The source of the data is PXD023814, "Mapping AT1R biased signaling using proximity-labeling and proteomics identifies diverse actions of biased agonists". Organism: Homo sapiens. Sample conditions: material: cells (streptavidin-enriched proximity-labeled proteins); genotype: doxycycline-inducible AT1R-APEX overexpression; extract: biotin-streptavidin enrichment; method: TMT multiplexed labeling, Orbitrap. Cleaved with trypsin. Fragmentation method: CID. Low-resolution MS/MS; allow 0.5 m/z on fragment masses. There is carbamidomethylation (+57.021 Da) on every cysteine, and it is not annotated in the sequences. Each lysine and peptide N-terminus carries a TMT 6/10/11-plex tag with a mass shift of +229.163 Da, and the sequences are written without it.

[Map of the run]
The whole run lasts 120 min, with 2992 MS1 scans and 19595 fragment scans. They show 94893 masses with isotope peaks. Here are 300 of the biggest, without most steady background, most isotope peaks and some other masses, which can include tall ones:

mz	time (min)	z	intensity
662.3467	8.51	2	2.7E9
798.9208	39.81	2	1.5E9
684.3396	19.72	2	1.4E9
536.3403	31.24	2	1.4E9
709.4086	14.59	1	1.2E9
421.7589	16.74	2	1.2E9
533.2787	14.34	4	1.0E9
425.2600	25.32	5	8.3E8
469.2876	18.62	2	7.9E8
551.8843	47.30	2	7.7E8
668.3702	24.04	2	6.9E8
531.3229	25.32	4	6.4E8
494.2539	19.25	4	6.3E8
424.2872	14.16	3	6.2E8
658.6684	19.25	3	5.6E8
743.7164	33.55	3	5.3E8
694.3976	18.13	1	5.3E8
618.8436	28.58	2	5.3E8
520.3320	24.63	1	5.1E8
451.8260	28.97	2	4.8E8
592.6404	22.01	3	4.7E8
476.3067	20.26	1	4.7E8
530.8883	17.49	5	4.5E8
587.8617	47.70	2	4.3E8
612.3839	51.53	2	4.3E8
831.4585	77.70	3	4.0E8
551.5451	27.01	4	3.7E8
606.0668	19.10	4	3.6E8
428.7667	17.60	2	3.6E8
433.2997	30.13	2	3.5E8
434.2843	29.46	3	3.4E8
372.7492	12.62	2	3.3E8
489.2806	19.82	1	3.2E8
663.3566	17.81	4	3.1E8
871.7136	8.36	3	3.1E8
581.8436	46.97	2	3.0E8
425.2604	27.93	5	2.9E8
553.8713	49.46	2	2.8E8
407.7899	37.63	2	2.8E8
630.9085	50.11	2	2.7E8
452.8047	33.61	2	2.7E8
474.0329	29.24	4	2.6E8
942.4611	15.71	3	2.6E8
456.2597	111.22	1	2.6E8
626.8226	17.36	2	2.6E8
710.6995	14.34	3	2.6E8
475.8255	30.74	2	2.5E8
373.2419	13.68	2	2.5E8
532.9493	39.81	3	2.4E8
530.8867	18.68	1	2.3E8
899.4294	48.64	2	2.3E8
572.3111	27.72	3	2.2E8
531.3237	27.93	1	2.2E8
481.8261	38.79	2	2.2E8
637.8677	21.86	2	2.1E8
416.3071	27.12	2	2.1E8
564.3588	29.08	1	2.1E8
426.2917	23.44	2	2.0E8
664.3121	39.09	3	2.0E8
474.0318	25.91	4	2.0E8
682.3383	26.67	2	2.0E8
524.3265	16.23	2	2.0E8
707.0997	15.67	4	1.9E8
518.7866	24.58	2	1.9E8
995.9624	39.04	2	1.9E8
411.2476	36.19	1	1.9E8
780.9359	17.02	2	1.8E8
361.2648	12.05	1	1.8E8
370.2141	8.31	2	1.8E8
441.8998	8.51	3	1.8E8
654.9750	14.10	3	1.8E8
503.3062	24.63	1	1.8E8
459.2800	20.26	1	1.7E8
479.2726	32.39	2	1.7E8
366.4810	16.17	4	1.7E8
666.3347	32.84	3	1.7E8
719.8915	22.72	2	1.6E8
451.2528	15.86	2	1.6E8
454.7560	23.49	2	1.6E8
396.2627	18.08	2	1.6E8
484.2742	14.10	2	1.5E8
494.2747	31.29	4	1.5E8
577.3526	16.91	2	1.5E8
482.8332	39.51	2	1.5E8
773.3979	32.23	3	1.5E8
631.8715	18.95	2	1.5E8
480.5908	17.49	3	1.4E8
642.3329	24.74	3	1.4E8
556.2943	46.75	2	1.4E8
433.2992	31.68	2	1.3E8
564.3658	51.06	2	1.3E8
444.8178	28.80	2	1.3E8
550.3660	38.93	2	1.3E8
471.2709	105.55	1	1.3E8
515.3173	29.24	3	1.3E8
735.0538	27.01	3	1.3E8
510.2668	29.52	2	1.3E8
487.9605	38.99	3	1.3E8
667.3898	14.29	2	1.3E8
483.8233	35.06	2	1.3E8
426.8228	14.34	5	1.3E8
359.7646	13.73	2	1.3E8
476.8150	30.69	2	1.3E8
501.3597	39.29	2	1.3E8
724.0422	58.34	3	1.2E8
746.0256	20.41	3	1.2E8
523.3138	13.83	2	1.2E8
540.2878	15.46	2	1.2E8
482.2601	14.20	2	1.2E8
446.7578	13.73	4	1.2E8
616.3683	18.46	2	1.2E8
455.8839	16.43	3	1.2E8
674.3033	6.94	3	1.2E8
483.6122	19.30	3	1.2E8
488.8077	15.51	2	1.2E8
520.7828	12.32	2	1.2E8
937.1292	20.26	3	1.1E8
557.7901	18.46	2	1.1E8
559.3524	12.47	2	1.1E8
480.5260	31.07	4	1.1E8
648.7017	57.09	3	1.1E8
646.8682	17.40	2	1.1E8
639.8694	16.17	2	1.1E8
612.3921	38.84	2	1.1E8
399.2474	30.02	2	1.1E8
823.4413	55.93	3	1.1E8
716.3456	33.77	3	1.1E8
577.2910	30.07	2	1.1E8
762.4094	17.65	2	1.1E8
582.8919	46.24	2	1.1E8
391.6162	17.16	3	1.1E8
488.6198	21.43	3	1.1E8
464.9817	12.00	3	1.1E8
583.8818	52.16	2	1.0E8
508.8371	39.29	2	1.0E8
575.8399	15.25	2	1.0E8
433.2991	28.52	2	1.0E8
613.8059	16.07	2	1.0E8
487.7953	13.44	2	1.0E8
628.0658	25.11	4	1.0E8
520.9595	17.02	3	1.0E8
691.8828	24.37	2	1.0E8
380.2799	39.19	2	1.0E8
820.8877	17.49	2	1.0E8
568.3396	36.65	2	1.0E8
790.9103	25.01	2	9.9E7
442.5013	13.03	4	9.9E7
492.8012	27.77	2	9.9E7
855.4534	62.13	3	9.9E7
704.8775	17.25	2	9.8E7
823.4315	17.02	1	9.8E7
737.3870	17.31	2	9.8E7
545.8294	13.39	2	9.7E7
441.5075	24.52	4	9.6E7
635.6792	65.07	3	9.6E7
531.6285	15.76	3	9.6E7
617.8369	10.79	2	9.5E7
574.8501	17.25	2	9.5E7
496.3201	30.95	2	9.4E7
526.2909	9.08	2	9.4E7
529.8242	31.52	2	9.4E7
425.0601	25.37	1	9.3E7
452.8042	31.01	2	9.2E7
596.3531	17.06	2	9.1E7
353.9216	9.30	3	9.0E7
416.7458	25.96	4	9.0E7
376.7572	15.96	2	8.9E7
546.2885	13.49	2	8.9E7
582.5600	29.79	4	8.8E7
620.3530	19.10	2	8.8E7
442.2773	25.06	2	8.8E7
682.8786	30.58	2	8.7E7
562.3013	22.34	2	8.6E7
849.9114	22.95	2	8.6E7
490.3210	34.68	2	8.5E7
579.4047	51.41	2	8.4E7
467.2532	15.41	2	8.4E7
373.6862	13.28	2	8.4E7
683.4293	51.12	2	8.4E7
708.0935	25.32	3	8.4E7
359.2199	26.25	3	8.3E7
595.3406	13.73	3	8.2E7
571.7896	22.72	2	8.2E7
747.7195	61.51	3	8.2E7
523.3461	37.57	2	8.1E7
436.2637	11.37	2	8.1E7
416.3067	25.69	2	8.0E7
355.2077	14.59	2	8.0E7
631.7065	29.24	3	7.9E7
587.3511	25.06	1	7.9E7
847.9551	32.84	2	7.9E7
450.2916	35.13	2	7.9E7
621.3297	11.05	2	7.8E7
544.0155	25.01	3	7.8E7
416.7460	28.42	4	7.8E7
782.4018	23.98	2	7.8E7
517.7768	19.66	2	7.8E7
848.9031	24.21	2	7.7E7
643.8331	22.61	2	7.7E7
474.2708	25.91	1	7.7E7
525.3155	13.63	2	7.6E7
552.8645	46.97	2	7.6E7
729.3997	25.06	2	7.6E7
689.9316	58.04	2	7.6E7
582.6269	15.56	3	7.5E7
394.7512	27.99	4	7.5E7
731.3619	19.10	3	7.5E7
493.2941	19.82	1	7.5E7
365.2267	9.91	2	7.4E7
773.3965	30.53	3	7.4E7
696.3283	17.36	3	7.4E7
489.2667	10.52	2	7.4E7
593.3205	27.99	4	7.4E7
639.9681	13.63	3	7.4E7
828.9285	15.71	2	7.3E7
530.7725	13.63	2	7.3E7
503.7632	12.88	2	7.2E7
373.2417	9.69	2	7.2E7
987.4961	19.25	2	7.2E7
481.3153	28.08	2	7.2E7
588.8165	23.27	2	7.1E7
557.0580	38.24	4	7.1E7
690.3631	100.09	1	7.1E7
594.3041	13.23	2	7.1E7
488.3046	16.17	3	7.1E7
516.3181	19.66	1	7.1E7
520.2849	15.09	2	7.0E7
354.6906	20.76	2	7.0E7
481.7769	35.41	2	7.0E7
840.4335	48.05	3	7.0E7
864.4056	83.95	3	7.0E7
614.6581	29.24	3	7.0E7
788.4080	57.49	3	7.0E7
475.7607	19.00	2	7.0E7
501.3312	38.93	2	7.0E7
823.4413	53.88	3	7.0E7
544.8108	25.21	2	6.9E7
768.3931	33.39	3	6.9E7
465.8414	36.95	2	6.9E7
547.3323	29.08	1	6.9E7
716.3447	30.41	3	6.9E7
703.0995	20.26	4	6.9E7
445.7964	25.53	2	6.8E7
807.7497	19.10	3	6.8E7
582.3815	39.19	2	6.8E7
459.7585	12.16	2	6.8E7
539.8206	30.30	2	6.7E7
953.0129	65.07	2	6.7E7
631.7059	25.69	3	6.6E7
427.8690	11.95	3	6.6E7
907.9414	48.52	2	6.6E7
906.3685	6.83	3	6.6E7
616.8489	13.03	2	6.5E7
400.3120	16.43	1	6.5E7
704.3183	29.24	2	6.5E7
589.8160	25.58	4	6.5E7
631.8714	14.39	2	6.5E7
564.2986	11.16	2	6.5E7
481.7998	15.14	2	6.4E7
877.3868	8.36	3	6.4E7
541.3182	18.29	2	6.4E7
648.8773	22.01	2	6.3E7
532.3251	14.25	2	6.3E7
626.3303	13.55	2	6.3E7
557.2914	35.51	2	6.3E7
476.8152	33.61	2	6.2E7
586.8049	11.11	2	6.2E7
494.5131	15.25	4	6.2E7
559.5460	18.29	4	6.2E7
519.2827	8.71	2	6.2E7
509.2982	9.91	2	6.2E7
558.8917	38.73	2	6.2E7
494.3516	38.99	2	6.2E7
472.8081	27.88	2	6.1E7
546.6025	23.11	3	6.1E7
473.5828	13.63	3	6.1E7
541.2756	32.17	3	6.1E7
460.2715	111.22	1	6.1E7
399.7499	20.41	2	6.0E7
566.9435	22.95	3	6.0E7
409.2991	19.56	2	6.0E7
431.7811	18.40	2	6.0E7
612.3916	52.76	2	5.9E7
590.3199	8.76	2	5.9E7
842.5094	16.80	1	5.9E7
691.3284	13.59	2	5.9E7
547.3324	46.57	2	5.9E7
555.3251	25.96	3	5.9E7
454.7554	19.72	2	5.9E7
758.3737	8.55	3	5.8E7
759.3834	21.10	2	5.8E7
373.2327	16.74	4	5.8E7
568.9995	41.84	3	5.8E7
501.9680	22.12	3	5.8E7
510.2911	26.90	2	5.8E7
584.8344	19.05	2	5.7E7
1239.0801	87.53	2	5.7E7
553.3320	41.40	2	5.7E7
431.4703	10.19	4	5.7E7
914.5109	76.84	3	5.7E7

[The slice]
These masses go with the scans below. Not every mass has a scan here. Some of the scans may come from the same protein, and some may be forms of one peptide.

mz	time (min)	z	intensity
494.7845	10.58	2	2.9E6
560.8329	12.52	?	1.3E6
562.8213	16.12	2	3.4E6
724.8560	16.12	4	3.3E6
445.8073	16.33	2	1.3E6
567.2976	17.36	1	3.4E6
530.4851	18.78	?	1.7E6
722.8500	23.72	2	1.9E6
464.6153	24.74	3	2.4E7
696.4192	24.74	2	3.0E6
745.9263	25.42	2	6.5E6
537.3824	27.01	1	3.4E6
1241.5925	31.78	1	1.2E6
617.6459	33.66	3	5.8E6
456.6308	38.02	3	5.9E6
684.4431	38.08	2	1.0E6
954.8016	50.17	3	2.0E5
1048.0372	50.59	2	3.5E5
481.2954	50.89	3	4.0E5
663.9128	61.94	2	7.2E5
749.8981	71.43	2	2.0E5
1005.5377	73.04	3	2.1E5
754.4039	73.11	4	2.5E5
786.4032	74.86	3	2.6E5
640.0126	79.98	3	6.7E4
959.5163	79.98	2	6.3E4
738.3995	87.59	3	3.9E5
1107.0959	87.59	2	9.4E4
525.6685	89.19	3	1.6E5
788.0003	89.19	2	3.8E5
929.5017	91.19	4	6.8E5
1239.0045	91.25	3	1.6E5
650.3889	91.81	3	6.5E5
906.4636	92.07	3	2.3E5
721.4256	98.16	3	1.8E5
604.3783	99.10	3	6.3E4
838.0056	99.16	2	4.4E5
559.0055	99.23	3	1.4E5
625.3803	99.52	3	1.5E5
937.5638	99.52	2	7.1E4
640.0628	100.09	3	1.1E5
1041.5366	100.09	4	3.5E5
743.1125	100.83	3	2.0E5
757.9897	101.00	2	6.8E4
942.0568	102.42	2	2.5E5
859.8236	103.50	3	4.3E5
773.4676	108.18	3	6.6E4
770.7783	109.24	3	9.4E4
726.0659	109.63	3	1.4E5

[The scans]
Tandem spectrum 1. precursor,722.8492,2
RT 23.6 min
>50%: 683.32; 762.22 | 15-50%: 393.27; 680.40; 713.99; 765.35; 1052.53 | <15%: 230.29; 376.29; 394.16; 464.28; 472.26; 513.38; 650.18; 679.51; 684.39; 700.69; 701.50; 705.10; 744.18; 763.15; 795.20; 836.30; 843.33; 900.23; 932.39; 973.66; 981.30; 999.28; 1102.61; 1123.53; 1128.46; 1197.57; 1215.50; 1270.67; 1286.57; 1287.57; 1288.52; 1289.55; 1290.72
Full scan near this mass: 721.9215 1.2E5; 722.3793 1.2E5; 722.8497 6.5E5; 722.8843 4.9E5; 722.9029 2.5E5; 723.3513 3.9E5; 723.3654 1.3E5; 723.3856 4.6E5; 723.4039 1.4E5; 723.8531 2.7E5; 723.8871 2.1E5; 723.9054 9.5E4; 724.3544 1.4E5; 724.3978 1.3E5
Possible sequences:
1. YAGEDATDAFR (0.99)
Ions assigned:
  376.29 y3-NH3
  393.27 y3 or b1
  464.28 b2
  680.40 y6
  713.99 p-H2O 2+
  765.35 b5
  836.30 b6
  1052.53 y10
  1123.53 b9
  1270.67 b10

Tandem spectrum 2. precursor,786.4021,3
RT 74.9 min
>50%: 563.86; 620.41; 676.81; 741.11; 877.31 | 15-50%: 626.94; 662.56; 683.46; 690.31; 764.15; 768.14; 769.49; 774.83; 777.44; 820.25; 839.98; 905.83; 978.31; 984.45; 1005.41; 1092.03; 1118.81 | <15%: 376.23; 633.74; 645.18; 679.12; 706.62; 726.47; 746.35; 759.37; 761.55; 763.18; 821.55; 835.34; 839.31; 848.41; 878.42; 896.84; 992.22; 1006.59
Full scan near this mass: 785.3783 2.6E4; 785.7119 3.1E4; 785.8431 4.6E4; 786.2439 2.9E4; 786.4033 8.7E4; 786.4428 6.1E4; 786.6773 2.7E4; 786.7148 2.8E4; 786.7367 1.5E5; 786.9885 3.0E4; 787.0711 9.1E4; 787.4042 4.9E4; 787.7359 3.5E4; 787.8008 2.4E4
Possible sequences:
1. SFHSFYQLLQGGSEQMLR (0.99)
Ions assigned:
  563.86 b7 2+
  620.41 b8 2+
  676.81 b9 2+
  741.11 b10 2+
  746.35 y6-NH3
  763.18 y6
  769.49 b11 2+
  820.25 y7
  835.34 b5 or y14 2+
  877.31 y8
  878.42 y8 isotope
  896.84 b14-H2O 2+
  905.83 b14 2+
  1005.41 y9
  1006.59 y9 isotope
  1092.03 b17 2+

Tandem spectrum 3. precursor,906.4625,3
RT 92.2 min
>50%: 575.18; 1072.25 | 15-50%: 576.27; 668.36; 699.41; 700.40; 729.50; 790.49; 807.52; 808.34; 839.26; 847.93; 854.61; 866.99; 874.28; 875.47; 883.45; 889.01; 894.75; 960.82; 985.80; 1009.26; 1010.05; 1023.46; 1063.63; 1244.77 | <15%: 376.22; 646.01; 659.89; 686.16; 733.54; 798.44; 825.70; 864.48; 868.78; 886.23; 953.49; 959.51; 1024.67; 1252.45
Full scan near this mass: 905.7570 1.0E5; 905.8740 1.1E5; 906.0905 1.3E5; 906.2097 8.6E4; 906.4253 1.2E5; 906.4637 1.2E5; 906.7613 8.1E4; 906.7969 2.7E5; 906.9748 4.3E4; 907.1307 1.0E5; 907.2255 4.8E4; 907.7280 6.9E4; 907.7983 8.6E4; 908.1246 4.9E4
Possible sequences:
1. IVLLWVNNHFNDFEGDPAMTR (0.99)
Ions assigned:
  575.18 y5
  576.27 y5 isotope
  659.89 b9 2+
  668.36 b4
  733.54 b10 2+
  790.49 b11 2+
  825.70 y14 2+
  847.93 b12 2+
  854.61 b5
  953.49 b6
  1023.46 y9
  1072.25 b16 2+
  1252.45 y11

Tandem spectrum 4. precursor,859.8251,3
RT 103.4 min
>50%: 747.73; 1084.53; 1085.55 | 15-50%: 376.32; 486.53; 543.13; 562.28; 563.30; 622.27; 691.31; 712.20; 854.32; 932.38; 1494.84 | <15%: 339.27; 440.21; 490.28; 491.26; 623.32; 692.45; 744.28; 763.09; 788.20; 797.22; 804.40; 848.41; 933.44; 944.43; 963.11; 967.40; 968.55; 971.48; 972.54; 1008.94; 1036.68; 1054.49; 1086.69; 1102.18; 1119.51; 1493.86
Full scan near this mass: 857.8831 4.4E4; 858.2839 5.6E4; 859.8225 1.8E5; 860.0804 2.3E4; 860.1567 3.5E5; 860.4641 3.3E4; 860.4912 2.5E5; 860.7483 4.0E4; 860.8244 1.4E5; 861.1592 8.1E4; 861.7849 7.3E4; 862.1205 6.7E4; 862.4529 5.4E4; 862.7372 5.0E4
Possible sequences:
1. LAACVNLIPQITSIYEWK (0.99)
Ions assigned:
  376.32 y1
  486.53 b7 2+
  562.28 y2
  563.30 y2 isotope
  691.31 y3
  692.45 y3 isotope
  712.20 b11 2+
  744.28 b5
  747.73 y10 2+
  804.40 y11 2+
  854.32 y4
  944.43 b15 2+
  967.40 y5
  971.48 b7
  972.54 b7 isotope
  1008.94 b16 2+
  1054.49 y6
  1084.53 b8
  1085.55 b8 isotope
  1493.86 y10

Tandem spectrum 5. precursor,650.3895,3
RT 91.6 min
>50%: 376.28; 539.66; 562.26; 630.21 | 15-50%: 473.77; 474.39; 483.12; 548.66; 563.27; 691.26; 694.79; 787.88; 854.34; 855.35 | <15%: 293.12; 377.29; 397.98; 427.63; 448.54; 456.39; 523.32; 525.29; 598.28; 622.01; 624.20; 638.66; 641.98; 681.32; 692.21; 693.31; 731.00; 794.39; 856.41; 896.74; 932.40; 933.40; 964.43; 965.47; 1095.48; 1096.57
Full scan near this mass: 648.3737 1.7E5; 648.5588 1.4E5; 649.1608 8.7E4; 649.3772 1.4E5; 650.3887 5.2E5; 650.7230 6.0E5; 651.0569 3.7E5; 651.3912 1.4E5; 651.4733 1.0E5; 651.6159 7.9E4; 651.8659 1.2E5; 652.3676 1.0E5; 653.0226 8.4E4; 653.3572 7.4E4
Relative to scan 4, the neutral mass is about 628.31 Da lighter. Shared peaks include scan 4's y1, y2, y3 and y4. Shifted by that mass, divided by the ion's charge: that scan's b8 to 456.39 (b2 here), b15 2+ to 630.21 (b9 2+ here), b16 2+ to 694.79 (b10 2+ here).
Possible sequences:
1. LIPQITSIYEWK (0.99)
Ions assigned:
  376.28 y1
  377.29 y1 isotope
  427.63 y4 2+
  448.54 b6 2+
  456.39 b2
  525.29 a3
  539.66 b8-H2O 2+
  548.66 b8 2+
  562.26 y2
  563.27 y2 isotope
  630.21 b9 2+
  681.32 b4
  691.26 y3
  692.21 y3 isotope
  694.79 b10 2+
  787.88 b11 2+
  794.39 b5
  854.34 y4
  965.47 b7-NH3
  1095.48 b8

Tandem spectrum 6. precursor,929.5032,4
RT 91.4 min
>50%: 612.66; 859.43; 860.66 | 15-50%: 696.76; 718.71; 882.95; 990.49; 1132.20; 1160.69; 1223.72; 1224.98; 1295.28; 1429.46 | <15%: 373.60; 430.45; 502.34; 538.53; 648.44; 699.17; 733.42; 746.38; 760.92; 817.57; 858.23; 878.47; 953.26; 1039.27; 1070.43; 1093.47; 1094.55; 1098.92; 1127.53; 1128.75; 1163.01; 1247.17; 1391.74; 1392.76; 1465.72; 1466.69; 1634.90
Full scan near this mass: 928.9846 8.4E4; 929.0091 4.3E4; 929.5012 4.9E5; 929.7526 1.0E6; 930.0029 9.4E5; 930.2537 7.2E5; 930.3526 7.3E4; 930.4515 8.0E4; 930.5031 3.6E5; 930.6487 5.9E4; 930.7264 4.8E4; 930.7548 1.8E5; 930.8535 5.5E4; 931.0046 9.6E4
Possible sequences:
1. ASNPFLPGGGPATGPSVTNPFQPAPPATLTLNQLR (0.90)
Ions assigned:
  373.60 b5 2+
  430.45 b6 2+
  502.34 b3
  612.66 y11 2+ or b11 2+
  696.76 y13 2+
  746.38 b5
  760.92 y14 2+
  859.43 b6
  882.95 y16 2+
  990.49 y18 2+
  1070.43 b9
  1127.53 b10
  1223.72 y11
  1295.28 b25 2+
  1391.74 y13
  1392.76 y13 isotope

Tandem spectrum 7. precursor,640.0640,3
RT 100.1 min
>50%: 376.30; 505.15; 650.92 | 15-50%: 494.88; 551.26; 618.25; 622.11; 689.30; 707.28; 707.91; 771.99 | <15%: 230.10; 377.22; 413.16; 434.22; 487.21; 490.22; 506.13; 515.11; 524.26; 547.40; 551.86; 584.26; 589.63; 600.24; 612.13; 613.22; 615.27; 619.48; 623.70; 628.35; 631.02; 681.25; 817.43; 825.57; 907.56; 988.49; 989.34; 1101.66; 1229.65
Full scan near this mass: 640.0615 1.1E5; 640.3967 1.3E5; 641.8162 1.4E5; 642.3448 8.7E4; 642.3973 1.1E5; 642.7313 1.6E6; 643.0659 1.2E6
Possible sequences:
1. QLLQLYLQALEK (0.99)
Ions assigned:
  376.30 y1
  377.22 y1 isotope
  487.21 y2-H2O
  494.88 b6 2+
  505.15 y2
  506.13 y2 isotope
  547.40 y7 2+
  551.26 b7 2+
  584.26 b3
  600.24 y3-H2O
  615.27 b8 2+
  618.25 y3
  650.92 b9 2+
  689.30 y4
  707.28 b10 2+
  771.99 b11 2+ or y11-H2O 2+
  817.43 y5
  825.57 b5
  988.49 b6
  989.34 b6 isotope
  1101.66 b7
  1229.65 b8

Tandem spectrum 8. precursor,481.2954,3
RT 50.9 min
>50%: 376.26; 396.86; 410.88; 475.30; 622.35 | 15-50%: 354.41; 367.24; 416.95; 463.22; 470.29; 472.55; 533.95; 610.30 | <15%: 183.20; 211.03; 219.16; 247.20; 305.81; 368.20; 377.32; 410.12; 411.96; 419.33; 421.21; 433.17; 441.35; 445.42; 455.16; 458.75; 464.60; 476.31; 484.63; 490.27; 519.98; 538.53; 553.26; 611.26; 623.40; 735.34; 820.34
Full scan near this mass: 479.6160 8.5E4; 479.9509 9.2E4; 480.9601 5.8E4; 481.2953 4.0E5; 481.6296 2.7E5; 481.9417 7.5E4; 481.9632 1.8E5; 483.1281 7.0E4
Possible sequences:
1. HWGPIFVK (0.99)
Ions assigned:
  305.81 b3 2+
  354.41 b4 2+
  367.24 b1
  376.26 y1
  377.32 y1 isotope
  410.88 b5 2+
  416.95 y5 2+
  445.42 y6 2+
  475.30 y2
  476.31 y2 isotope
  533.95 b7 2+
  538.53 y7 2+
  553.26 b2
  610.30 b3
  611.26 b3 isotope
  622.35 y3
  623.40 y3 isotope
  735.34 y4
  820.34 b5

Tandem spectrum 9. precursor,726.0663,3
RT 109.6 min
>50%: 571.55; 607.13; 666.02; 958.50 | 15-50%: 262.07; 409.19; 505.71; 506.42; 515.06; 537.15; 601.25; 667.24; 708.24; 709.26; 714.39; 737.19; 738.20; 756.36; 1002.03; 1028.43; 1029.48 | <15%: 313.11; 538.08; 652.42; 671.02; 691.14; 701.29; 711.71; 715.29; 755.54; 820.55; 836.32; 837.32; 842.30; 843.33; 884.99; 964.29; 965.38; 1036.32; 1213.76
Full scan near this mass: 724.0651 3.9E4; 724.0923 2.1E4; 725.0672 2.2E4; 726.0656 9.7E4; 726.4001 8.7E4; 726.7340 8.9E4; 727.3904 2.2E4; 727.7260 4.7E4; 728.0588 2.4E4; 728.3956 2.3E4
Possible sequences:
1. EELIQSVLAQVAEQFSR (0.99)
Ions assigned:
  262.07 y2
  409.19 y3
  537.15 y4
  538.08 y4 isotope
  571.55 b8 2+
  601.25 b3
  607.13 b9 2+
  666.02 y5
  671.02 b10 2+
  714.39 b4
  715.29 b4 isotope
  737.19 y6
  756.36 b12 2+
  820.55 b13 2+
  836.32 y7
  842.30 b5
  958.50 b15 2+
  964.29 y8
  1002.03 b16 2+
  1028.43 b7

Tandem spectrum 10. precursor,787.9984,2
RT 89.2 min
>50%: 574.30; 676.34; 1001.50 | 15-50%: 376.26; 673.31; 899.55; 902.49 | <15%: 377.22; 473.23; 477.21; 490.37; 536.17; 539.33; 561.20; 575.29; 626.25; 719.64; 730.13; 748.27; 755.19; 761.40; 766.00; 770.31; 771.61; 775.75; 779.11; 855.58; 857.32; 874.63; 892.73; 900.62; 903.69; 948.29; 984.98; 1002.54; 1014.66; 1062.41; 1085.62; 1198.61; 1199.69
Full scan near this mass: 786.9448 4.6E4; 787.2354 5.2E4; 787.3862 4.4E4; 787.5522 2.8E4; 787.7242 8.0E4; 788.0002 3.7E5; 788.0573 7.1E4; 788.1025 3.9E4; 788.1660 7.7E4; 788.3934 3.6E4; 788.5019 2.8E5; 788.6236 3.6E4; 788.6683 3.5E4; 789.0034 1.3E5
Possible sequences:
1. FLADLLVPTK (0.99)
Ions assigned:
  376.26 y1
  377.22 b1
  473.23 b2-NH3
  477.21 y2
  490.37 b2
  561.20 b3
  574.30 y3
  575.29 y3 isotope
  673.31 y4
  676.34 b4
  761.40 a5
  779.11 p-H2O 2+
  899.55 y6
  900.62 y6 isotope
  902.49 b6
  903.69 b6 isotope
  1001.50 b7
  1002.54 b7 isotope
  1014.66 y7
  1085.62 y8
  1198.61 y9
  1199.69 b9

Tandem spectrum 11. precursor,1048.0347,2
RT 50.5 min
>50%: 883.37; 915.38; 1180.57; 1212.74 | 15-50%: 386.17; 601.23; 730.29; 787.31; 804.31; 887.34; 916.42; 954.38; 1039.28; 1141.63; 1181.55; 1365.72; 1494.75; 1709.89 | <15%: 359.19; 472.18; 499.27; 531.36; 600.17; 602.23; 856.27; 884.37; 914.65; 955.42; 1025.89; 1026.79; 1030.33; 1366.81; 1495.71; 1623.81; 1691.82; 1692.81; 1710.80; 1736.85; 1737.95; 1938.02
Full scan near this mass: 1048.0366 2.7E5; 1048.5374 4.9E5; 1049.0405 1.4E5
Possible sequences:
1. EIEEGQPEAPWTLPGGR (0.99)
Ions assigned:
  359.19 b1
  386.17 y4
  472.18 b2
  499.27 y5
  600.17 y6
  601.23 b3
  602.23 b3 isotope
  730.29 b4
  787.31 b5
  883.37 y8
  884.37 y8 isotope
  887.34 a6
  915.38 b6
  916.42 b6 isotope
  954.38 y9
  955.42 y9 isotope
  1039.28 p-H2O 2+
  1141.63 b8
  1180.57 y11
  1181.55 y11 isotope
  1212.74 b9
  1365.72 y13
  1366.81 y13 isotope
  1494.75 y14
  1623.81 y15
  1691.82 b13-H2O
  1709.89 b13
  1710.80 b13 isotope
  1736.85 y16
  1737.95 y16 isotope

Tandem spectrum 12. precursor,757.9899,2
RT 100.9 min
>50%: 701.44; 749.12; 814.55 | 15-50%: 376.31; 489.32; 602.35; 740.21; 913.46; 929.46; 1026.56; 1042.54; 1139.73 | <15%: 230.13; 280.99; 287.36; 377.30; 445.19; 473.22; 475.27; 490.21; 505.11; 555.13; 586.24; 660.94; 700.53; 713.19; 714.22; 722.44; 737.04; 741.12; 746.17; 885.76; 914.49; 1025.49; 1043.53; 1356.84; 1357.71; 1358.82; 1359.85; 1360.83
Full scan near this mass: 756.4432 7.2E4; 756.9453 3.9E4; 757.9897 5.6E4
Possible sequences:
1. GWLDLVLLK (0.99)
Ions assigned:
  287.36 b1
  376.31 y1
  377.30 y1 isotope
  445.19 a2
  473.22 b2
  489.32 y2
  490.21 y2 isotope
  586.24 b3
  602.35 y3
  701.44 y4
  749.12 p-H2O 2+
  814.55 y5
  913.46 b6
  914.49 b6 isotope
  929.46 y6
  1025.49 y7-NH3
  1026.56 b7
  1042.54 y7
  1043.53 y7 isotope
  1139.73 b8

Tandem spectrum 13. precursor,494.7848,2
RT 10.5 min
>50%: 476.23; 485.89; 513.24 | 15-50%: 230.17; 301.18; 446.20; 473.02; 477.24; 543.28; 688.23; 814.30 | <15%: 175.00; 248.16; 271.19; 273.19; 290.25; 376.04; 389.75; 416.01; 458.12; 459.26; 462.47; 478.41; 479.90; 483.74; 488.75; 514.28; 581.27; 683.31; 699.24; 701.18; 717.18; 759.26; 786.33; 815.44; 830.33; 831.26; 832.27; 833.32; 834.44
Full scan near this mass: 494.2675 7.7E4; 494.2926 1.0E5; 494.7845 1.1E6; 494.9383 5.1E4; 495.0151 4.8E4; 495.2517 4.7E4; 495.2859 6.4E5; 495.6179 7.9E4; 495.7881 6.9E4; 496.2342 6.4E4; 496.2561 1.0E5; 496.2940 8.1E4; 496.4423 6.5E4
Possible sequences:
1. APDSTLR (0.95)
Ions assigned:
  175.00 y1
  271.19 y2-NH3
  273.19 a1
  301.18 b1
  458.12 y4-H2O
  459.26 y4-NH3
  476.23 y4
  477.24 y4 isotope
  485.89 p-H2O 2+
  513.24 b3
  514.28 b3 isotope
  683.31 b5-H2O
  688.23 y6
  701.18 b5
  786.33 a6
  814.30 b6
  815.44 b6 isotope

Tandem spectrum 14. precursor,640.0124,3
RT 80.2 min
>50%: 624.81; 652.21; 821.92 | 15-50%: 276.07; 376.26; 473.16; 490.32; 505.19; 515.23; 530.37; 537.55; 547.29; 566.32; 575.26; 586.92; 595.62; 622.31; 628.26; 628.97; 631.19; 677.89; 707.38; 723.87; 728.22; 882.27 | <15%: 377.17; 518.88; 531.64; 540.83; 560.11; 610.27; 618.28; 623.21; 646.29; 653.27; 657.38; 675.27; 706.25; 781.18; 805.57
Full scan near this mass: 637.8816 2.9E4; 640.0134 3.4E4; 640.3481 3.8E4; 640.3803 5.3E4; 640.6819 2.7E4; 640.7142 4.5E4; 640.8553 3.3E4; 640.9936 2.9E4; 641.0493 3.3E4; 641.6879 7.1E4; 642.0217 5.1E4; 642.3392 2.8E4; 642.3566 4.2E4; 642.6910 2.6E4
Possible sequences:
1. FCLMTPTSVFEK (0.99)
Ions assigned:
  376.26 y1
  490.32 b6 2+
  505.19 y2
  518.88 y7 2+
  540.83 b7 2+
  575.26 b8-H2O 2+
  622.31 a3
  624.81 b9-H2O 2+
  652.21 y3
  653.27 y3 isotope
  707.38 b10 2+
  781.18 b4
  882.27 b5

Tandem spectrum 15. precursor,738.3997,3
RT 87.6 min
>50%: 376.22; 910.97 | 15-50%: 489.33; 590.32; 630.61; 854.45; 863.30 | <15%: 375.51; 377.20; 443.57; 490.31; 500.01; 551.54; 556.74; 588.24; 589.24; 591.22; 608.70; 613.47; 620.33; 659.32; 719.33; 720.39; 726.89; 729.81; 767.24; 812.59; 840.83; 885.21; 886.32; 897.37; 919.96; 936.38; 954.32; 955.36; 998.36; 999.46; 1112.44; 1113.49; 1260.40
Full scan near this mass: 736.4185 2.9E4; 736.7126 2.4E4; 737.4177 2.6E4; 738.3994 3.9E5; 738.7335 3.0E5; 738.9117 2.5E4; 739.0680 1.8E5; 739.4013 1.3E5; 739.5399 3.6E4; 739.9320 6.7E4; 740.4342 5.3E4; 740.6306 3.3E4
Possible sequences:
1. WTAPEAINFGCFTIK (0.99)
Ions assigned:
  376.22 y1
  377.20 y1 isotope
  489.33 y2
  490.31 y2 isotope
  500.01 b7 2+
  551.54 y7 2+
  556.74 b8 2+
  588.24 b3
  589.24 b3 isotope
  590.32 y3
  591.22 y3 isotope
  630.61 b9 2+
  719.33 y4-H2O
  729.81 b11-H2O 2+
  863.30 b13 2+
  885.21 b6
  897.37 y5
  919.96 b14 2+
  936.38 y6-H2O
  954.32 y6
  955.36 y6 isotope
  998.36 b7
  1112.44 b8

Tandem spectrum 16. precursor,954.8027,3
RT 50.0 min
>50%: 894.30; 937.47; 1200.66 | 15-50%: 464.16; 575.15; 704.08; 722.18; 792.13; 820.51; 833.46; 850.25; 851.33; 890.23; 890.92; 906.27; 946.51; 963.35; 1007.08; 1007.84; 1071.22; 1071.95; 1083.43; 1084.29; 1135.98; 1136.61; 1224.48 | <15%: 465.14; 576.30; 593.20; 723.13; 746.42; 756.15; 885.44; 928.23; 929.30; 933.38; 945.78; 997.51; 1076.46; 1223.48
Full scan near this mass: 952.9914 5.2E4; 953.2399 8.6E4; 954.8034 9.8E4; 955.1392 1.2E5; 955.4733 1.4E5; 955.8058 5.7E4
Possible sequences:
1. HPVTGQFSPENSEFILQEEPNPH (0.90)
Ions assigned:
  464.16 y4 or b2
  575.15 y5-H2O
  593.20 y5
  722.18 y6
  820.51 b13 2+
  850.25 y7
  851.33 y7 isotope
  890.23 y15 2+
  894.30 b14 2+
  963.35 y8
  1007.08 b16 2+
  1071.95 y18 2+
  1076.46 y9
  1083.43 b8
  1084.29 b8 isotope
  1135.98 b18 2+
  1223.48 y10

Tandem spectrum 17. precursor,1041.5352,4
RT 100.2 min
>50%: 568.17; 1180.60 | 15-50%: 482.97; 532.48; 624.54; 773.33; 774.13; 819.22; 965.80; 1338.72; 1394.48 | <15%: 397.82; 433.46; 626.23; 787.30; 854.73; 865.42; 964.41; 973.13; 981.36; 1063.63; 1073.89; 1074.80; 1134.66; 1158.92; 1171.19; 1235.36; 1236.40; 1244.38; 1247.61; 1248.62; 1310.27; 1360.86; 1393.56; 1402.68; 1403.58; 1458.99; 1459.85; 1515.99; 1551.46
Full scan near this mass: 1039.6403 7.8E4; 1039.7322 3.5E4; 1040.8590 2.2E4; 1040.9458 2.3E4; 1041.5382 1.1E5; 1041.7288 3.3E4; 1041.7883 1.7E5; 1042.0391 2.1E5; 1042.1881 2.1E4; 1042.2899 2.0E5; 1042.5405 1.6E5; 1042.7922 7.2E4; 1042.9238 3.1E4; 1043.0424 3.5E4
Possible sequences:
1. LPQPEAVVALLQGMQPDGEGPVAPGGWHNGPHAPWAPR (0.90)
Ions assigned:
  433.46 b6 2+
  482.97 b7 2+
  532.48 b8 2+
  568.17 b3
  624.54 b10 2+
  626.23 y5
  773.33 b13 2+
  819.22 y15 2+
  865.42 b6
  964.41 b7
  981.36 y19 2+
  1063.63 b8
  1073.89 y21 2+
  1134.66 b9
  1247.61 b10
  1248.62 b10 isotope

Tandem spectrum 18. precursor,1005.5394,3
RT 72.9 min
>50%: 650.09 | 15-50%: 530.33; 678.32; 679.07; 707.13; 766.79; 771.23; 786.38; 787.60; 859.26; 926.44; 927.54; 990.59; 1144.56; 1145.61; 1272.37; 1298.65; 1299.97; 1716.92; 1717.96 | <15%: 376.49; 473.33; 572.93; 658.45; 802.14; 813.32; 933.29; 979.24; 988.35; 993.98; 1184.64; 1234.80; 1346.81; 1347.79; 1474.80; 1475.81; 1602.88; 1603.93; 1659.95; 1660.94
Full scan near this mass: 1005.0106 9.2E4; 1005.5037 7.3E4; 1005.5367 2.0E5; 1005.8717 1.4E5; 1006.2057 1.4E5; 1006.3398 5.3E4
Possible sequences:
1. VCNPIISGLYQGAGGPGPGGFGAQGPK (0.99)
Ions assigned:
  376.49 y1
  473.33 y2
  530.33 y3
  572.93 y10 2+
  650.09 y12 2+
  658.45 y4
  678.32 y13 2+
  707.13 y14 2+
  771.23 y16 2+
  786.38 y6
  802.14 b13 2+
  813.32 b5
  859.26 b15 2+
  926.44 b6
  933.29 y7
  990.59 y8
  1144.56 y10
  1145.61 y10 isotope
  1184.64 y11-NH3
  1298.65 y12
  1346.81 b10
  1347.79 b10 isotope
  1474.80 b11
  1475.81 b11 isotope
  1602.88 b13
  1603.93 b13 isotope
  1659.95 b14
  1660.94 b14 isotope
  1716.92 b15

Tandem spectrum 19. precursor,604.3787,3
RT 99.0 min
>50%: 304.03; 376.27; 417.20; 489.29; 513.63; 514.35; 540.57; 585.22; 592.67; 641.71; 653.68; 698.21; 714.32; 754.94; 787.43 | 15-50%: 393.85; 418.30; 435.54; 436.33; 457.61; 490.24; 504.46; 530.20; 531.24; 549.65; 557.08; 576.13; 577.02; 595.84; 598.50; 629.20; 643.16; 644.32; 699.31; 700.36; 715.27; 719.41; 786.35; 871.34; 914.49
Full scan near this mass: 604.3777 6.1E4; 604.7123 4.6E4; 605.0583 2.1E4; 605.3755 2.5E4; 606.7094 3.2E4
Possible sequences:
1. LLTAASPTIALLLER (0.99)
Ions assigned:
  304.03 y2
  417.20 y3
  513.63 y9 2+
  530.20 y4
  549.65 b9 2+
  557.08 y10 2+ or b3
  585.22 b10 2+
  592.67 y11 2+
  598.50 p-H2O 3+
  643.16 y5
  714.32 y6
  754.94 b13 2+
  786.35 b6

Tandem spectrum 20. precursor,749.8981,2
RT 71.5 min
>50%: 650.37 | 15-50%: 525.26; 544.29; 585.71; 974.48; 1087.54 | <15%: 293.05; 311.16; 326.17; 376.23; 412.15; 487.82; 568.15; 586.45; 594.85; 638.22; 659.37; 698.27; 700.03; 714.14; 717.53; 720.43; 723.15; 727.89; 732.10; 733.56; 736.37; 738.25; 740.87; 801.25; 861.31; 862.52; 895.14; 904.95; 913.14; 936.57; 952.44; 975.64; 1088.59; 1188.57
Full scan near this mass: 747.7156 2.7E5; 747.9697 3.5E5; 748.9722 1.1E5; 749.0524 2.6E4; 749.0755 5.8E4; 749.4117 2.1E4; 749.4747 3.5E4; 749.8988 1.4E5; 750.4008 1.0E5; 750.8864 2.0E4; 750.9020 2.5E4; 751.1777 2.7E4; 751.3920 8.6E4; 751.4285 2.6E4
Possible sequences:
1. EEPIYIITEY (0.99)
Ions assigned:
  293.05 y2-H2O
  311.16 y2
  412.15 y3
  525.26 y4
  568.15 b3-NH3
  638.22 y5
  698.27 b4
  740.87 p-H2O 2+
  801.25 y6
  861.31 b5
  974.48 b6
  975.64 b6 isotope
  1087.54 b7
  1088.59 b7 isotope
  1188.57 b8

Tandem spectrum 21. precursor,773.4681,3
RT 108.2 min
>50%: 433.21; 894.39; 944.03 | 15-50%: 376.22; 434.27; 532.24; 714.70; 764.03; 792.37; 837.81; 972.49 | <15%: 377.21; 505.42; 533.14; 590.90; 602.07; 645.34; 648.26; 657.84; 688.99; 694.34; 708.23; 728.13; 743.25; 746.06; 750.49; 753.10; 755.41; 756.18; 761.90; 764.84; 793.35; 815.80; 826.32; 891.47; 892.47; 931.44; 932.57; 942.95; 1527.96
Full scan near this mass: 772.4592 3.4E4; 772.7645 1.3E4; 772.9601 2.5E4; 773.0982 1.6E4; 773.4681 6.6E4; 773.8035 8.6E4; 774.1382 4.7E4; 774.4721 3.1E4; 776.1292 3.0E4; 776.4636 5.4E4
Possible sequences:
1. TGLLGFIGPDNLVFIVGK (0.90)
Ions assigned:
  376.22 y1
  377.21 y1 isotope
  433.21 y2
  434.27 y2 isotope
  532.24 y3
  533.14 y3 isotope
  645.34 y4
  657.84 b11 2+
  694.34 y11 2+
  714.70 b12 2+
  764.03 b13 2+
  792.37 y5
  793.35 y5 isotope
  837.81 b14 2+
  891.47 y6
  894.39 b15 2+
  931.44 b7
  944.03 b16 2+
  972.49 b17 2+

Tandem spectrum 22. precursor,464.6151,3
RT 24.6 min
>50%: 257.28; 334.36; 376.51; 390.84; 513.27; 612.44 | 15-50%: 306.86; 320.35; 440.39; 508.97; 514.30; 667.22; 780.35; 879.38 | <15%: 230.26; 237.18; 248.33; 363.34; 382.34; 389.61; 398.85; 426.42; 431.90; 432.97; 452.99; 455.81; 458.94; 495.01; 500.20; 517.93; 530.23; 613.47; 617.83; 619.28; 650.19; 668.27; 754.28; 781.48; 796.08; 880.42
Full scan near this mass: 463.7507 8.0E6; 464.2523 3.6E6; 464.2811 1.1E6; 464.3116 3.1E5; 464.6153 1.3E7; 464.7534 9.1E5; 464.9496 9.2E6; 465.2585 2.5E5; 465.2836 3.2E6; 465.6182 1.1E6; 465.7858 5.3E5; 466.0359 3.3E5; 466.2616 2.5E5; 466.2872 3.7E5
Possible sequences:
1. WNHLVHK (0.99)
Ions assigned:
  257.28 y2 2+
  306.86 y3 2+
  334.36 b3 2+
  363.34 y4 2+
  376.51 y1
  390.84 b4 2+
  431.90 y5 2+
  440.39 b5 2+
  458.94 p-H2O 3+
  508.97 b6 2+
  513.27 y2
  514.30 y2 isotope
  530.23 b2
  612.44 y3
  613.47 y3 isotope
  650.19 b3-NH3
  667.22 b3
  668.27 b3 isotope
  780.35 b4
  781.48 b4 isotope
  879.38 b5
  880.42 b5 isotope

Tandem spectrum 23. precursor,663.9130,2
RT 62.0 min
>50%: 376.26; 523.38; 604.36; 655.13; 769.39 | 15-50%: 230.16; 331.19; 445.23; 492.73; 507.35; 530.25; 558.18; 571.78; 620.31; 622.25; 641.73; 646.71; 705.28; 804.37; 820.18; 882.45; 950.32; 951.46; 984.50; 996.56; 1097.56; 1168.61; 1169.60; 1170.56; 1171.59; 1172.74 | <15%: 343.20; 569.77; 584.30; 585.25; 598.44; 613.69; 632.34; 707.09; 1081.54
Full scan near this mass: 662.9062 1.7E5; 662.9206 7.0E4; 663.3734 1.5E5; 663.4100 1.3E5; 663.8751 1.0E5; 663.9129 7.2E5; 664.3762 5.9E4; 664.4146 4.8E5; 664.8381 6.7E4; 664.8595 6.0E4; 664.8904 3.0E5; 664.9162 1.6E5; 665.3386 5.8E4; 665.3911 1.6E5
Possible sequences:
1. TNIFVFK (0.65)
2. TNLFVFK (0.35)
These differ only by I and L, which have the same mass.
Ions assigned, assuming the first:
  331.19 b1
  376.26 y1
  445.23 b2
  523.38 y2
  530.25 a3
  558.18 b3
  604.36 y3-H2O
  622.25 y3
  655.13 p-H2O 2+
  705.28 b4
  769.39 y4
  804.37 b5
  882.45 y5
  951.46 b6
  996.56 y6

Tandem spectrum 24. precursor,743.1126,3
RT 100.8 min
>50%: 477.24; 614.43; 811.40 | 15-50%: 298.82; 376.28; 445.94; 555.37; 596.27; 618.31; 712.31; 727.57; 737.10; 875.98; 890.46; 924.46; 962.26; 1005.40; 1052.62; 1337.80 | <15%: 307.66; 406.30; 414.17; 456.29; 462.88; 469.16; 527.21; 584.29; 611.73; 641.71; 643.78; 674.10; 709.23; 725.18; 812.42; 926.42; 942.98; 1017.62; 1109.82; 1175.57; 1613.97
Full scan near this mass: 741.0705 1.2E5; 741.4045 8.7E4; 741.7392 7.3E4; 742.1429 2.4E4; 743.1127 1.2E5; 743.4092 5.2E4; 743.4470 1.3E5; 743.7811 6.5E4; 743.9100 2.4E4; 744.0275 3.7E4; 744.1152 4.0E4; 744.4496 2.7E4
Possible sequences:
1. IIQQVLQGLDYLHTK (0.99)
Ions assigned:
  307.66 y3 2+
  376.28 y1
  406.30 b5 2+
  445.94 y5 2+
  456.29 b2
  462.88 b6 2+
  477.24 y2
  527.21 b7 2+
  555.37 b8 2+
  584.29 b3
  596.27 y3-H2O
  611.73 b9 2+
  614.43 y3
  643.78 y9-NH3 2+ or y9-H2O 2+
  712.31 b4
  727.57 y4
  737.10 p-H2O 3+
  811.40 b5
  812.42 b5 isotope
  875.98 b13 2+
  890.46 y5
  924.46 b6
  926.42 b14 2+
  942.98 y14 2+
  1005.40 y6
  1052.62 b7
  1109.82 b8
  1175.57 y8
  1337.80 b10
  1613.97 b12

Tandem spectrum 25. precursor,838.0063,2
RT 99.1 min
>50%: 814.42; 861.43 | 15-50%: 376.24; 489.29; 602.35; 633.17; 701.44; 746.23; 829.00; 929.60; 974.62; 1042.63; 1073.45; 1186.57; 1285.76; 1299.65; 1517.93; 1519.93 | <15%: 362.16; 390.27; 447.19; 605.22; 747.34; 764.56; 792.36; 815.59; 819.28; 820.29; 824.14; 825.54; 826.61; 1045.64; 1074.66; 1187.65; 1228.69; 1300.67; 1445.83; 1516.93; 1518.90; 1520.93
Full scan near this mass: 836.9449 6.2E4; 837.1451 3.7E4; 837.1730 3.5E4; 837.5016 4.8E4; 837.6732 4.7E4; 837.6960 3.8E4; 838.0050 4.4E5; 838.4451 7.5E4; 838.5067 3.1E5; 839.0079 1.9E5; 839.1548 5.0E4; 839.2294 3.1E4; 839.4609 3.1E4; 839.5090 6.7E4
Against scan 12, the neutral mass is about 160.03 Da heavier. Shared peaks include scan 12's y1, y2, y3, y4, y5, y6 and y7. Moved by the same mass: that scan's b1 to 447.19 (b2 here), b2 to 633.17 (b3 here), b3 to 746.23 (b4 here), b6 to 1073.45 (b7 here), b7 to 1186.57 (b8 here).
Possible sequences:
1. CGWLDLVLLK (0.99)
Ions assigned:
  362.16 a1
  376.24 y1
  390.27 b1
  447.19 b2
  489.29 y2
  602.35 y3
  605.22 a3
  633.17 b3
  701.44 y4
  746.23 b4
  747.34 b4 isotope
  814.42 y5
  815.59 y5 isotope
  829.00 p-H2O 2+
  861.43 b5
  929.60 y6
  974.62 b6
  1042.63 y7
  1045.64 a7
  1073.45 b7
  1186.57 b8
  1187.65 b8 isotope
  1228.69 y8
  1285.76 y9
  1299.65 b9
  1300.67 b9 isotope

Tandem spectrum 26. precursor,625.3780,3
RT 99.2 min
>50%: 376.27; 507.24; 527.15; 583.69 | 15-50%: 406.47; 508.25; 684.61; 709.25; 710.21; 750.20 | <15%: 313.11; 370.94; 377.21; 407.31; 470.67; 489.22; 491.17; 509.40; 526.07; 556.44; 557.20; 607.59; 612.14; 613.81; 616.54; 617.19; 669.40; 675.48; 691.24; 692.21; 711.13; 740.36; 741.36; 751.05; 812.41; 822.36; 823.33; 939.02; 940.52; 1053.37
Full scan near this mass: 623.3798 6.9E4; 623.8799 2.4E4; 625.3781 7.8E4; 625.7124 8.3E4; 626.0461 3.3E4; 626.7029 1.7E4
Possible sequences:
1. VQVLAAQLLSDMK (0.99)
Ions assigned:
  376.27 y1
  377.21 y1 isotope
  406.47 b6 2+
  470.67 b7 2+
  489.22 y2-H2O
  507.24 y2
  508.25 y2 isotope
  527.15 b8 2+
  583.69 b9 2+
  669.40 b4
  675.48 b11-H2O 2+
  684.61 b11 2+
  691.24 y4-H2O
  709.25 y4
  740.36 b5
  750.20 b12 2+
  822.36 y5
  823.33 y5 isotope

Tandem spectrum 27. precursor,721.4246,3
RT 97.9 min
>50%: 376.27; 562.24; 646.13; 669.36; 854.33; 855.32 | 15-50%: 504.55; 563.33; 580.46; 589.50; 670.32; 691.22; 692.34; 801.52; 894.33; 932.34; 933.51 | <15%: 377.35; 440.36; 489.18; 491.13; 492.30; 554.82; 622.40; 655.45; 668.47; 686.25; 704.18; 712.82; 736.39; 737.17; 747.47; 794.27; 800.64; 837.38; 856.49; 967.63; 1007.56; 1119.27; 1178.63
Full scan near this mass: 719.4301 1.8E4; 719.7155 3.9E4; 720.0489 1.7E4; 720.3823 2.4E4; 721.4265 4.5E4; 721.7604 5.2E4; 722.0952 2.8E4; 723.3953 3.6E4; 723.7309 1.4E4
Against scan 5, this peptide measures about 213.11 Da heavier. The peaks in common include scan 5's y1, y2, y3 and y4. Shifted by that mass, divided by the ion's charge: scan 5's b2 to 669.36 (b4 here), b5 to 1007.56 (b7 here), b6 2+ to 554.82 (b8 2+ here), b9 2+ to 736.39 (b11 2+ here).
Possible sequences:
1. VNLIPQITSIYEWK (0.99)
Ions assigned:
  376.27 y1
  377.35 y1 isotope
  504.55 b7 2+
  554.82 b8 2+
  562.24 y2
  563.33 y2 isotope
  589.50 b9-H2O 2+
  646.13 b10-H2O 2+
  669.36 b4
  670.32 b4 isotope
  691.22 y3
  692.34 y3 isotope
  736.39 b11 2+
  747.47 y10 2+
  837.38 y4-NH3
  854.33 y4
  894.33 b6 or b13 2+
  967.63 y5
  1007.56 b7
  1178.63 b9-NH3

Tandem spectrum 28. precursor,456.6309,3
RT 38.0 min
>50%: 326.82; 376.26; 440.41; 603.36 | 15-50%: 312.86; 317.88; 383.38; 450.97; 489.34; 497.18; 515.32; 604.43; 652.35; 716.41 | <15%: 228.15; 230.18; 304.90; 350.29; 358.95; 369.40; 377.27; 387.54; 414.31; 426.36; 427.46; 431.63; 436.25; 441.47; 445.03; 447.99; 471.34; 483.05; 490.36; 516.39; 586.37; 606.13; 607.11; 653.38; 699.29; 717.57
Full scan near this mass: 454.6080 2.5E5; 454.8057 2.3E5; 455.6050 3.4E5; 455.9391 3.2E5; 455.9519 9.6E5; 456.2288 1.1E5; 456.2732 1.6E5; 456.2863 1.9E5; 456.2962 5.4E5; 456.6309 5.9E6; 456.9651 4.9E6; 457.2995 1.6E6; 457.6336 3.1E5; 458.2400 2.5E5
Possible sequences:
1. ALTHLNLK (0.99)
Ions assigned:
  317.88 b4-H2O 2+
  326.82 b4 2+
  358.95 y4 2+
  376.26 y1
  377.27 y1 isotope
  383.38 b5 2+
  414.31 b2
  440.41 b6 2+
  450.97 p-H2O 3+
  471.34 y2-H2O
  489.34 y2
  490.36 y2 isotope
  497.18 b7 2+
  515.32 b3
  516.39 b3 isotope
  586.37 y3-NH3
  603.36 y3
  604.43 y3 isotope
  652.35 b4
  653.38 b4 isotope
  716.41 y4
  717.57 y4 isotope

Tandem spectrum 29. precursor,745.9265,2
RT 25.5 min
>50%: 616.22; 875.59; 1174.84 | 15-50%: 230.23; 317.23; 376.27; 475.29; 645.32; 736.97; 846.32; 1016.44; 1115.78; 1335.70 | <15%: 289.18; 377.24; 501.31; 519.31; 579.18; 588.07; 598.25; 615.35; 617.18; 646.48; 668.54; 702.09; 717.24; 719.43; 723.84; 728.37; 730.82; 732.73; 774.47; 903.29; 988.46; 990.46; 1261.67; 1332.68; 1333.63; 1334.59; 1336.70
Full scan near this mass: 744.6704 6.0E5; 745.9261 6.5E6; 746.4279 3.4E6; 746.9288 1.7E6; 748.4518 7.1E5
Possible sequences:
1. SPSDTEGLVK (0.99)
Ions assigned:
  289.18 a1
  317.23 b1
  376.27 y1
  377.24 y1 isotope
  475.29 y2
  501.31 b3
  598.25 b4-H2O
  616.22 b4
  617.18 b4 isotope
  645.32 y4
  646.48 y4 isotope
  717.24 b5
  736.97 p-H2O 2+
  774.47 y5
  846.32 b6
  875.59 y6
  903.29 b7
  988.46 a8
  990.46 y7
  1016.44 b8
  1115.78 b9
  1174.84 y9

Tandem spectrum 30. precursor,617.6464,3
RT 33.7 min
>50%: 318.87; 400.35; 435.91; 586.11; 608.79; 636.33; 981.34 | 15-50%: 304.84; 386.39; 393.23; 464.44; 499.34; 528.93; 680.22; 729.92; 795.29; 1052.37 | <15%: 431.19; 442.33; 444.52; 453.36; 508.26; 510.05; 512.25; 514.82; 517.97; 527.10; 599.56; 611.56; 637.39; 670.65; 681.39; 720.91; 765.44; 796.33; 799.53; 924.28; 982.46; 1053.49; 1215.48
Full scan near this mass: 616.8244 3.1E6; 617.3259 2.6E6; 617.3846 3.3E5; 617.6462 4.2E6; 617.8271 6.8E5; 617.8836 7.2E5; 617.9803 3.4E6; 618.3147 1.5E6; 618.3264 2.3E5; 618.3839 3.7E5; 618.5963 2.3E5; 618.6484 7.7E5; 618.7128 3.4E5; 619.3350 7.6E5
Possible sequences:
1. VIGHYAGEDATDAFR (0.99)
Ions assigned:
  318.87 b4 2+
  393.23 y3
  400.35 b5 2+
  435.91 b6 2+
  442.33 b2
  464.44 b7 2+
  499.34 b3
  508.26 y4
  517.97 y10-H2O 2+ or y10-NH3 2+
  527.10 y10 2+
  528.93 b8 2+
  586.11 b9 2+
  599.56 y11-H2O 2+ or y11-NH3 2+
  611.56 p-H2O 3+
  636.33 b4
  637.39 b4 isotope
  680.22 y6
  681.39 y6 isotope
  720.91 b12-H2O 2+
  729.92 b12 2+
  765.44 b13 2+
  795.29 y7
  796.33 y7 isotope
  799.53 b5
  924.28 y8
  981.34 y9
  982.46 y9 isotope
  1052.37 y10
  1053.49 y10 isotope
  1215.48 y11

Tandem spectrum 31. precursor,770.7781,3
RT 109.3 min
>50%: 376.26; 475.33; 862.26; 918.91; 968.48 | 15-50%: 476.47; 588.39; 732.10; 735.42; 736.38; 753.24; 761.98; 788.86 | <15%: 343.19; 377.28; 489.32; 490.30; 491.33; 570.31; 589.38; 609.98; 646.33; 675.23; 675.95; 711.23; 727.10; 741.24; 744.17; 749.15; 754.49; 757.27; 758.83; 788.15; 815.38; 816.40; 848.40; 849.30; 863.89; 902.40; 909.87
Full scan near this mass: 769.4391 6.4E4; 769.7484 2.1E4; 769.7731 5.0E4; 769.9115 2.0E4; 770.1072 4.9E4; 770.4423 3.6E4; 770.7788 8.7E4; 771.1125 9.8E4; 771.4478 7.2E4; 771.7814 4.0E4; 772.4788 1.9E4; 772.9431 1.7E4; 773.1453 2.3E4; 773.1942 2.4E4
Possible sequences:
1. IFPDLSSNDMLLFIVK (0.99)
Ions assigned:
  343.19 b1
  376.26 y1
  377.28 y1 isotope
  475.33 y2
  476.47 y2 isotope
  490.30 b2
  491.33 b2 isotope
  588.39 y3
  589.38 y3 isotope
  609.98 b9 2+
  675.23 b10 2+
  732.10 b11 2+
  735.42 y4
  736.38 y4 isotope
  788.86 b12 2+
  815.38 b5
  848.40 y5
  862.26 b13 2+ or y13 2+
  918.91 b14 2+
  968.48 b15 2+

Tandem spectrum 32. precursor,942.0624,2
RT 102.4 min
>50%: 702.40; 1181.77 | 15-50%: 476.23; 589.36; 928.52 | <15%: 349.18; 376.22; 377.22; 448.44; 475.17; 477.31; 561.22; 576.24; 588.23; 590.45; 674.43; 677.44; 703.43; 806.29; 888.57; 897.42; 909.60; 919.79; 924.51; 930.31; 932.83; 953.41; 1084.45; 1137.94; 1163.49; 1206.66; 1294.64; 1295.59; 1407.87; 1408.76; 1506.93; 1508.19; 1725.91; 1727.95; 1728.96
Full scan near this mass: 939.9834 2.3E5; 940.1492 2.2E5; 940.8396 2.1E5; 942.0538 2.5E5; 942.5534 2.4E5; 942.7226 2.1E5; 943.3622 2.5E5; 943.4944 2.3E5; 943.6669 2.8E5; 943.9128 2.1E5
Possible sequences:
1. FVLIPMFETVTK (0.99)
Ions assigned:
  349.18 a1
  376.22 y1
  377.22 b1
  448.44 a2
  476.23 b2
  561.22 a3
  576.24 y3
  589.36 b3
  590.45 b3 isotope
  674.43 a4
  677.44 y4
  702.40 b4
  703.43 b4 isotope
  806.29 y5
  930.31 b6
  953.41 y6
  1084.45 y7
  1163.49 y8-H2O
  1181.77 y8
  1206.66 b8
  1294.64 y9
  1295.59 y9 isotope
  1407.87 y10
  1408.76 y10 isotope
  1506.93 y11

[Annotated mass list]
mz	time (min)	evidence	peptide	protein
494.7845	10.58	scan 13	APDSTLR	MGRN1
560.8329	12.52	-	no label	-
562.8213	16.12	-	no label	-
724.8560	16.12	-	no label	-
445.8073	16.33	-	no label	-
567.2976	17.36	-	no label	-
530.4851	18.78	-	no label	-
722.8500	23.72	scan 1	YAGEDATDAFR	FADS2
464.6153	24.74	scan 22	WNHLVHK	FADS2
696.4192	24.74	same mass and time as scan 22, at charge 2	WNHLVHK	FADS2
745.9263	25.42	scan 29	SPSDTEGLVK	MPZL1
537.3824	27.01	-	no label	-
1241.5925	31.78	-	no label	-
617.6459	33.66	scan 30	VIGHYAGEDATDAFR	FADS2
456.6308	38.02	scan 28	ALTHLNLK	SCRIB
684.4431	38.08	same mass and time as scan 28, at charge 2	ALTHLNLK	SCRIB
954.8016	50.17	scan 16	HPVTGQFSPENSEFILQEEPNPH	PLEKHA7
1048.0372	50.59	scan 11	EIEEGQPEAPWTLPGGR	SCRIB
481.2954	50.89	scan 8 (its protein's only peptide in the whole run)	HWGPIFVK	STON2 (rests on one peptide)
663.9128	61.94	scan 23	TNIFVFK (I or L uncertain)	RAPGEF6 (or a close relative)
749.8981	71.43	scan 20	EEPIYIITEY	LYN
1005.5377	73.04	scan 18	VCNPIISGLYQGAGGPGPGGFGAQGPK	HSPA1A
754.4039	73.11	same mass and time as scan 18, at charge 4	VCNPIISGLYQGAGGPGPGGFGAQGPK	HSPA1A
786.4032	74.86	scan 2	SFHSFYQLLQGGSEQMLR	MYO1D
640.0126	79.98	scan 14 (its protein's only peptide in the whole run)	FCLMTPTSVFEK	KLHL15 (rests on one peptide)
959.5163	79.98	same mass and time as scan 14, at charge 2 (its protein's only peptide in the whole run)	FCLMTPTSVFEK	KLHL15 (rests on one peptide)
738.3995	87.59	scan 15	WTAPEAINFGCFTIK	LYN
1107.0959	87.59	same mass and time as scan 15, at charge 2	WTAPEAINFGCFTIK	LYN
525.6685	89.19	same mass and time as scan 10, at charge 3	FLADLLVPTK	LANCL1
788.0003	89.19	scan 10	FLADLLVPTK	LANCL1
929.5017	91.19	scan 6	ASNPFLPGGGPATGPSVTNPFQPAPPATLTLNQLR	EPN1
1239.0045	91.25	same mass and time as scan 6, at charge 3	ASNPFLPGGGPATGPSVTNPFQPAPPATLTLNQLR	EPN1
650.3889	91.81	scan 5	LIPQITSIYEWK	CUTA
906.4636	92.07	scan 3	IVLLWVNNHFNDFEGDPAMTR	RAPGEF6
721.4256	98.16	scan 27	VNLIPQITSIYEWK	CUTA
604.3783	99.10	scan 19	LLTAASPTIALLLER	SCRIB
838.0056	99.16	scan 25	CGWLDLVLLK	ADSS2
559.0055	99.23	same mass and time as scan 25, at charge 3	CGWLDLVLLK	ADSS2
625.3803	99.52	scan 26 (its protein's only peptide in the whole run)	VQVLAAQLLSDMK	MEAK7 (rests on one peptide)
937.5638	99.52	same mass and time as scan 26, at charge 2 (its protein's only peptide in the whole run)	VQVLAAQLLSDMK	MEAK7 (rests on one peptide)
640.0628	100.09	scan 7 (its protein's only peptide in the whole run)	QLLQLYLQALEK	DFFA (rests on one peptide)
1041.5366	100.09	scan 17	LPQPEAVVALLQGMQPDGEGPVAPGGWHNGPHAPWAPR	SCRIB
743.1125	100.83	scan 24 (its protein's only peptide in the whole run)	IIQQVLQGLDYLHTK	SRPK1 (rests on one peptide)
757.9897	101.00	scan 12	GWLDLVLLK	ADSS2
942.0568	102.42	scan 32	FVLIPMFETVTK	PDE9A
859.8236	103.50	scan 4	LAACVNLIPQITSIYEWK	CUTA
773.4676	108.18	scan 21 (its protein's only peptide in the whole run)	TGLLGFIGPDNLVFIVGK	DIP2A (rests on one peptide)
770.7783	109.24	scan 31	IFPDLSSNDMLLFIVK	CC2D1A
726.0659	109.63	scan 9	EELIQSVLAQVAEQFSR	PDE9A

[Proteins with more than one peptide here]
- Scans 1, 22 and 30: 3 peptides of Acyl-CoA 6-desaturase (FADS2, O95864). These scans cover residues 59-73 and 193-199 of its 444 residues.
- Scans 3 and 23: 2 peptides of Rap guanine nucleotide exchange factor 6 (RAPGEF6, Q8TEU7). These scans cover residues 477-497 and 610-616 of its 1601 residues. 1 of the peptides could also come from a close relative.
- Scans 4, 5 and 27: 3 peptides of Protein CutA (CUTA, O60888). These scans cover residues 93-110 of its 179 residues.
- Scans 9 and 32: 2 peptides of High affinity cGMP-specific 3',5'-cyclic phosphodiesterase 9A (PDE9A, O76083). These scans cover residues 150-166 and 519-530 of its 593 residues.
- Scans 11, 17, 19 and 28: 4 peptides of Protein scribble homolog (SCRIB, Q14160). These scans cover residues 376-383, 583-599, 619-656 and 934-948 of its 1655 residues.
- Scans 12 and 25: 2 peptides of Adenylosuccinate synthetase isozyme 2 (ADSS2, P30520). These scans cover residues 338-347 of its 456 residues.
- Scans 15 and 20: 2 peptides of Tyrosine-protein kinase Lyn (LYN, P07948). These scans cover residues 312-321 and 409-423 of its 512 residues.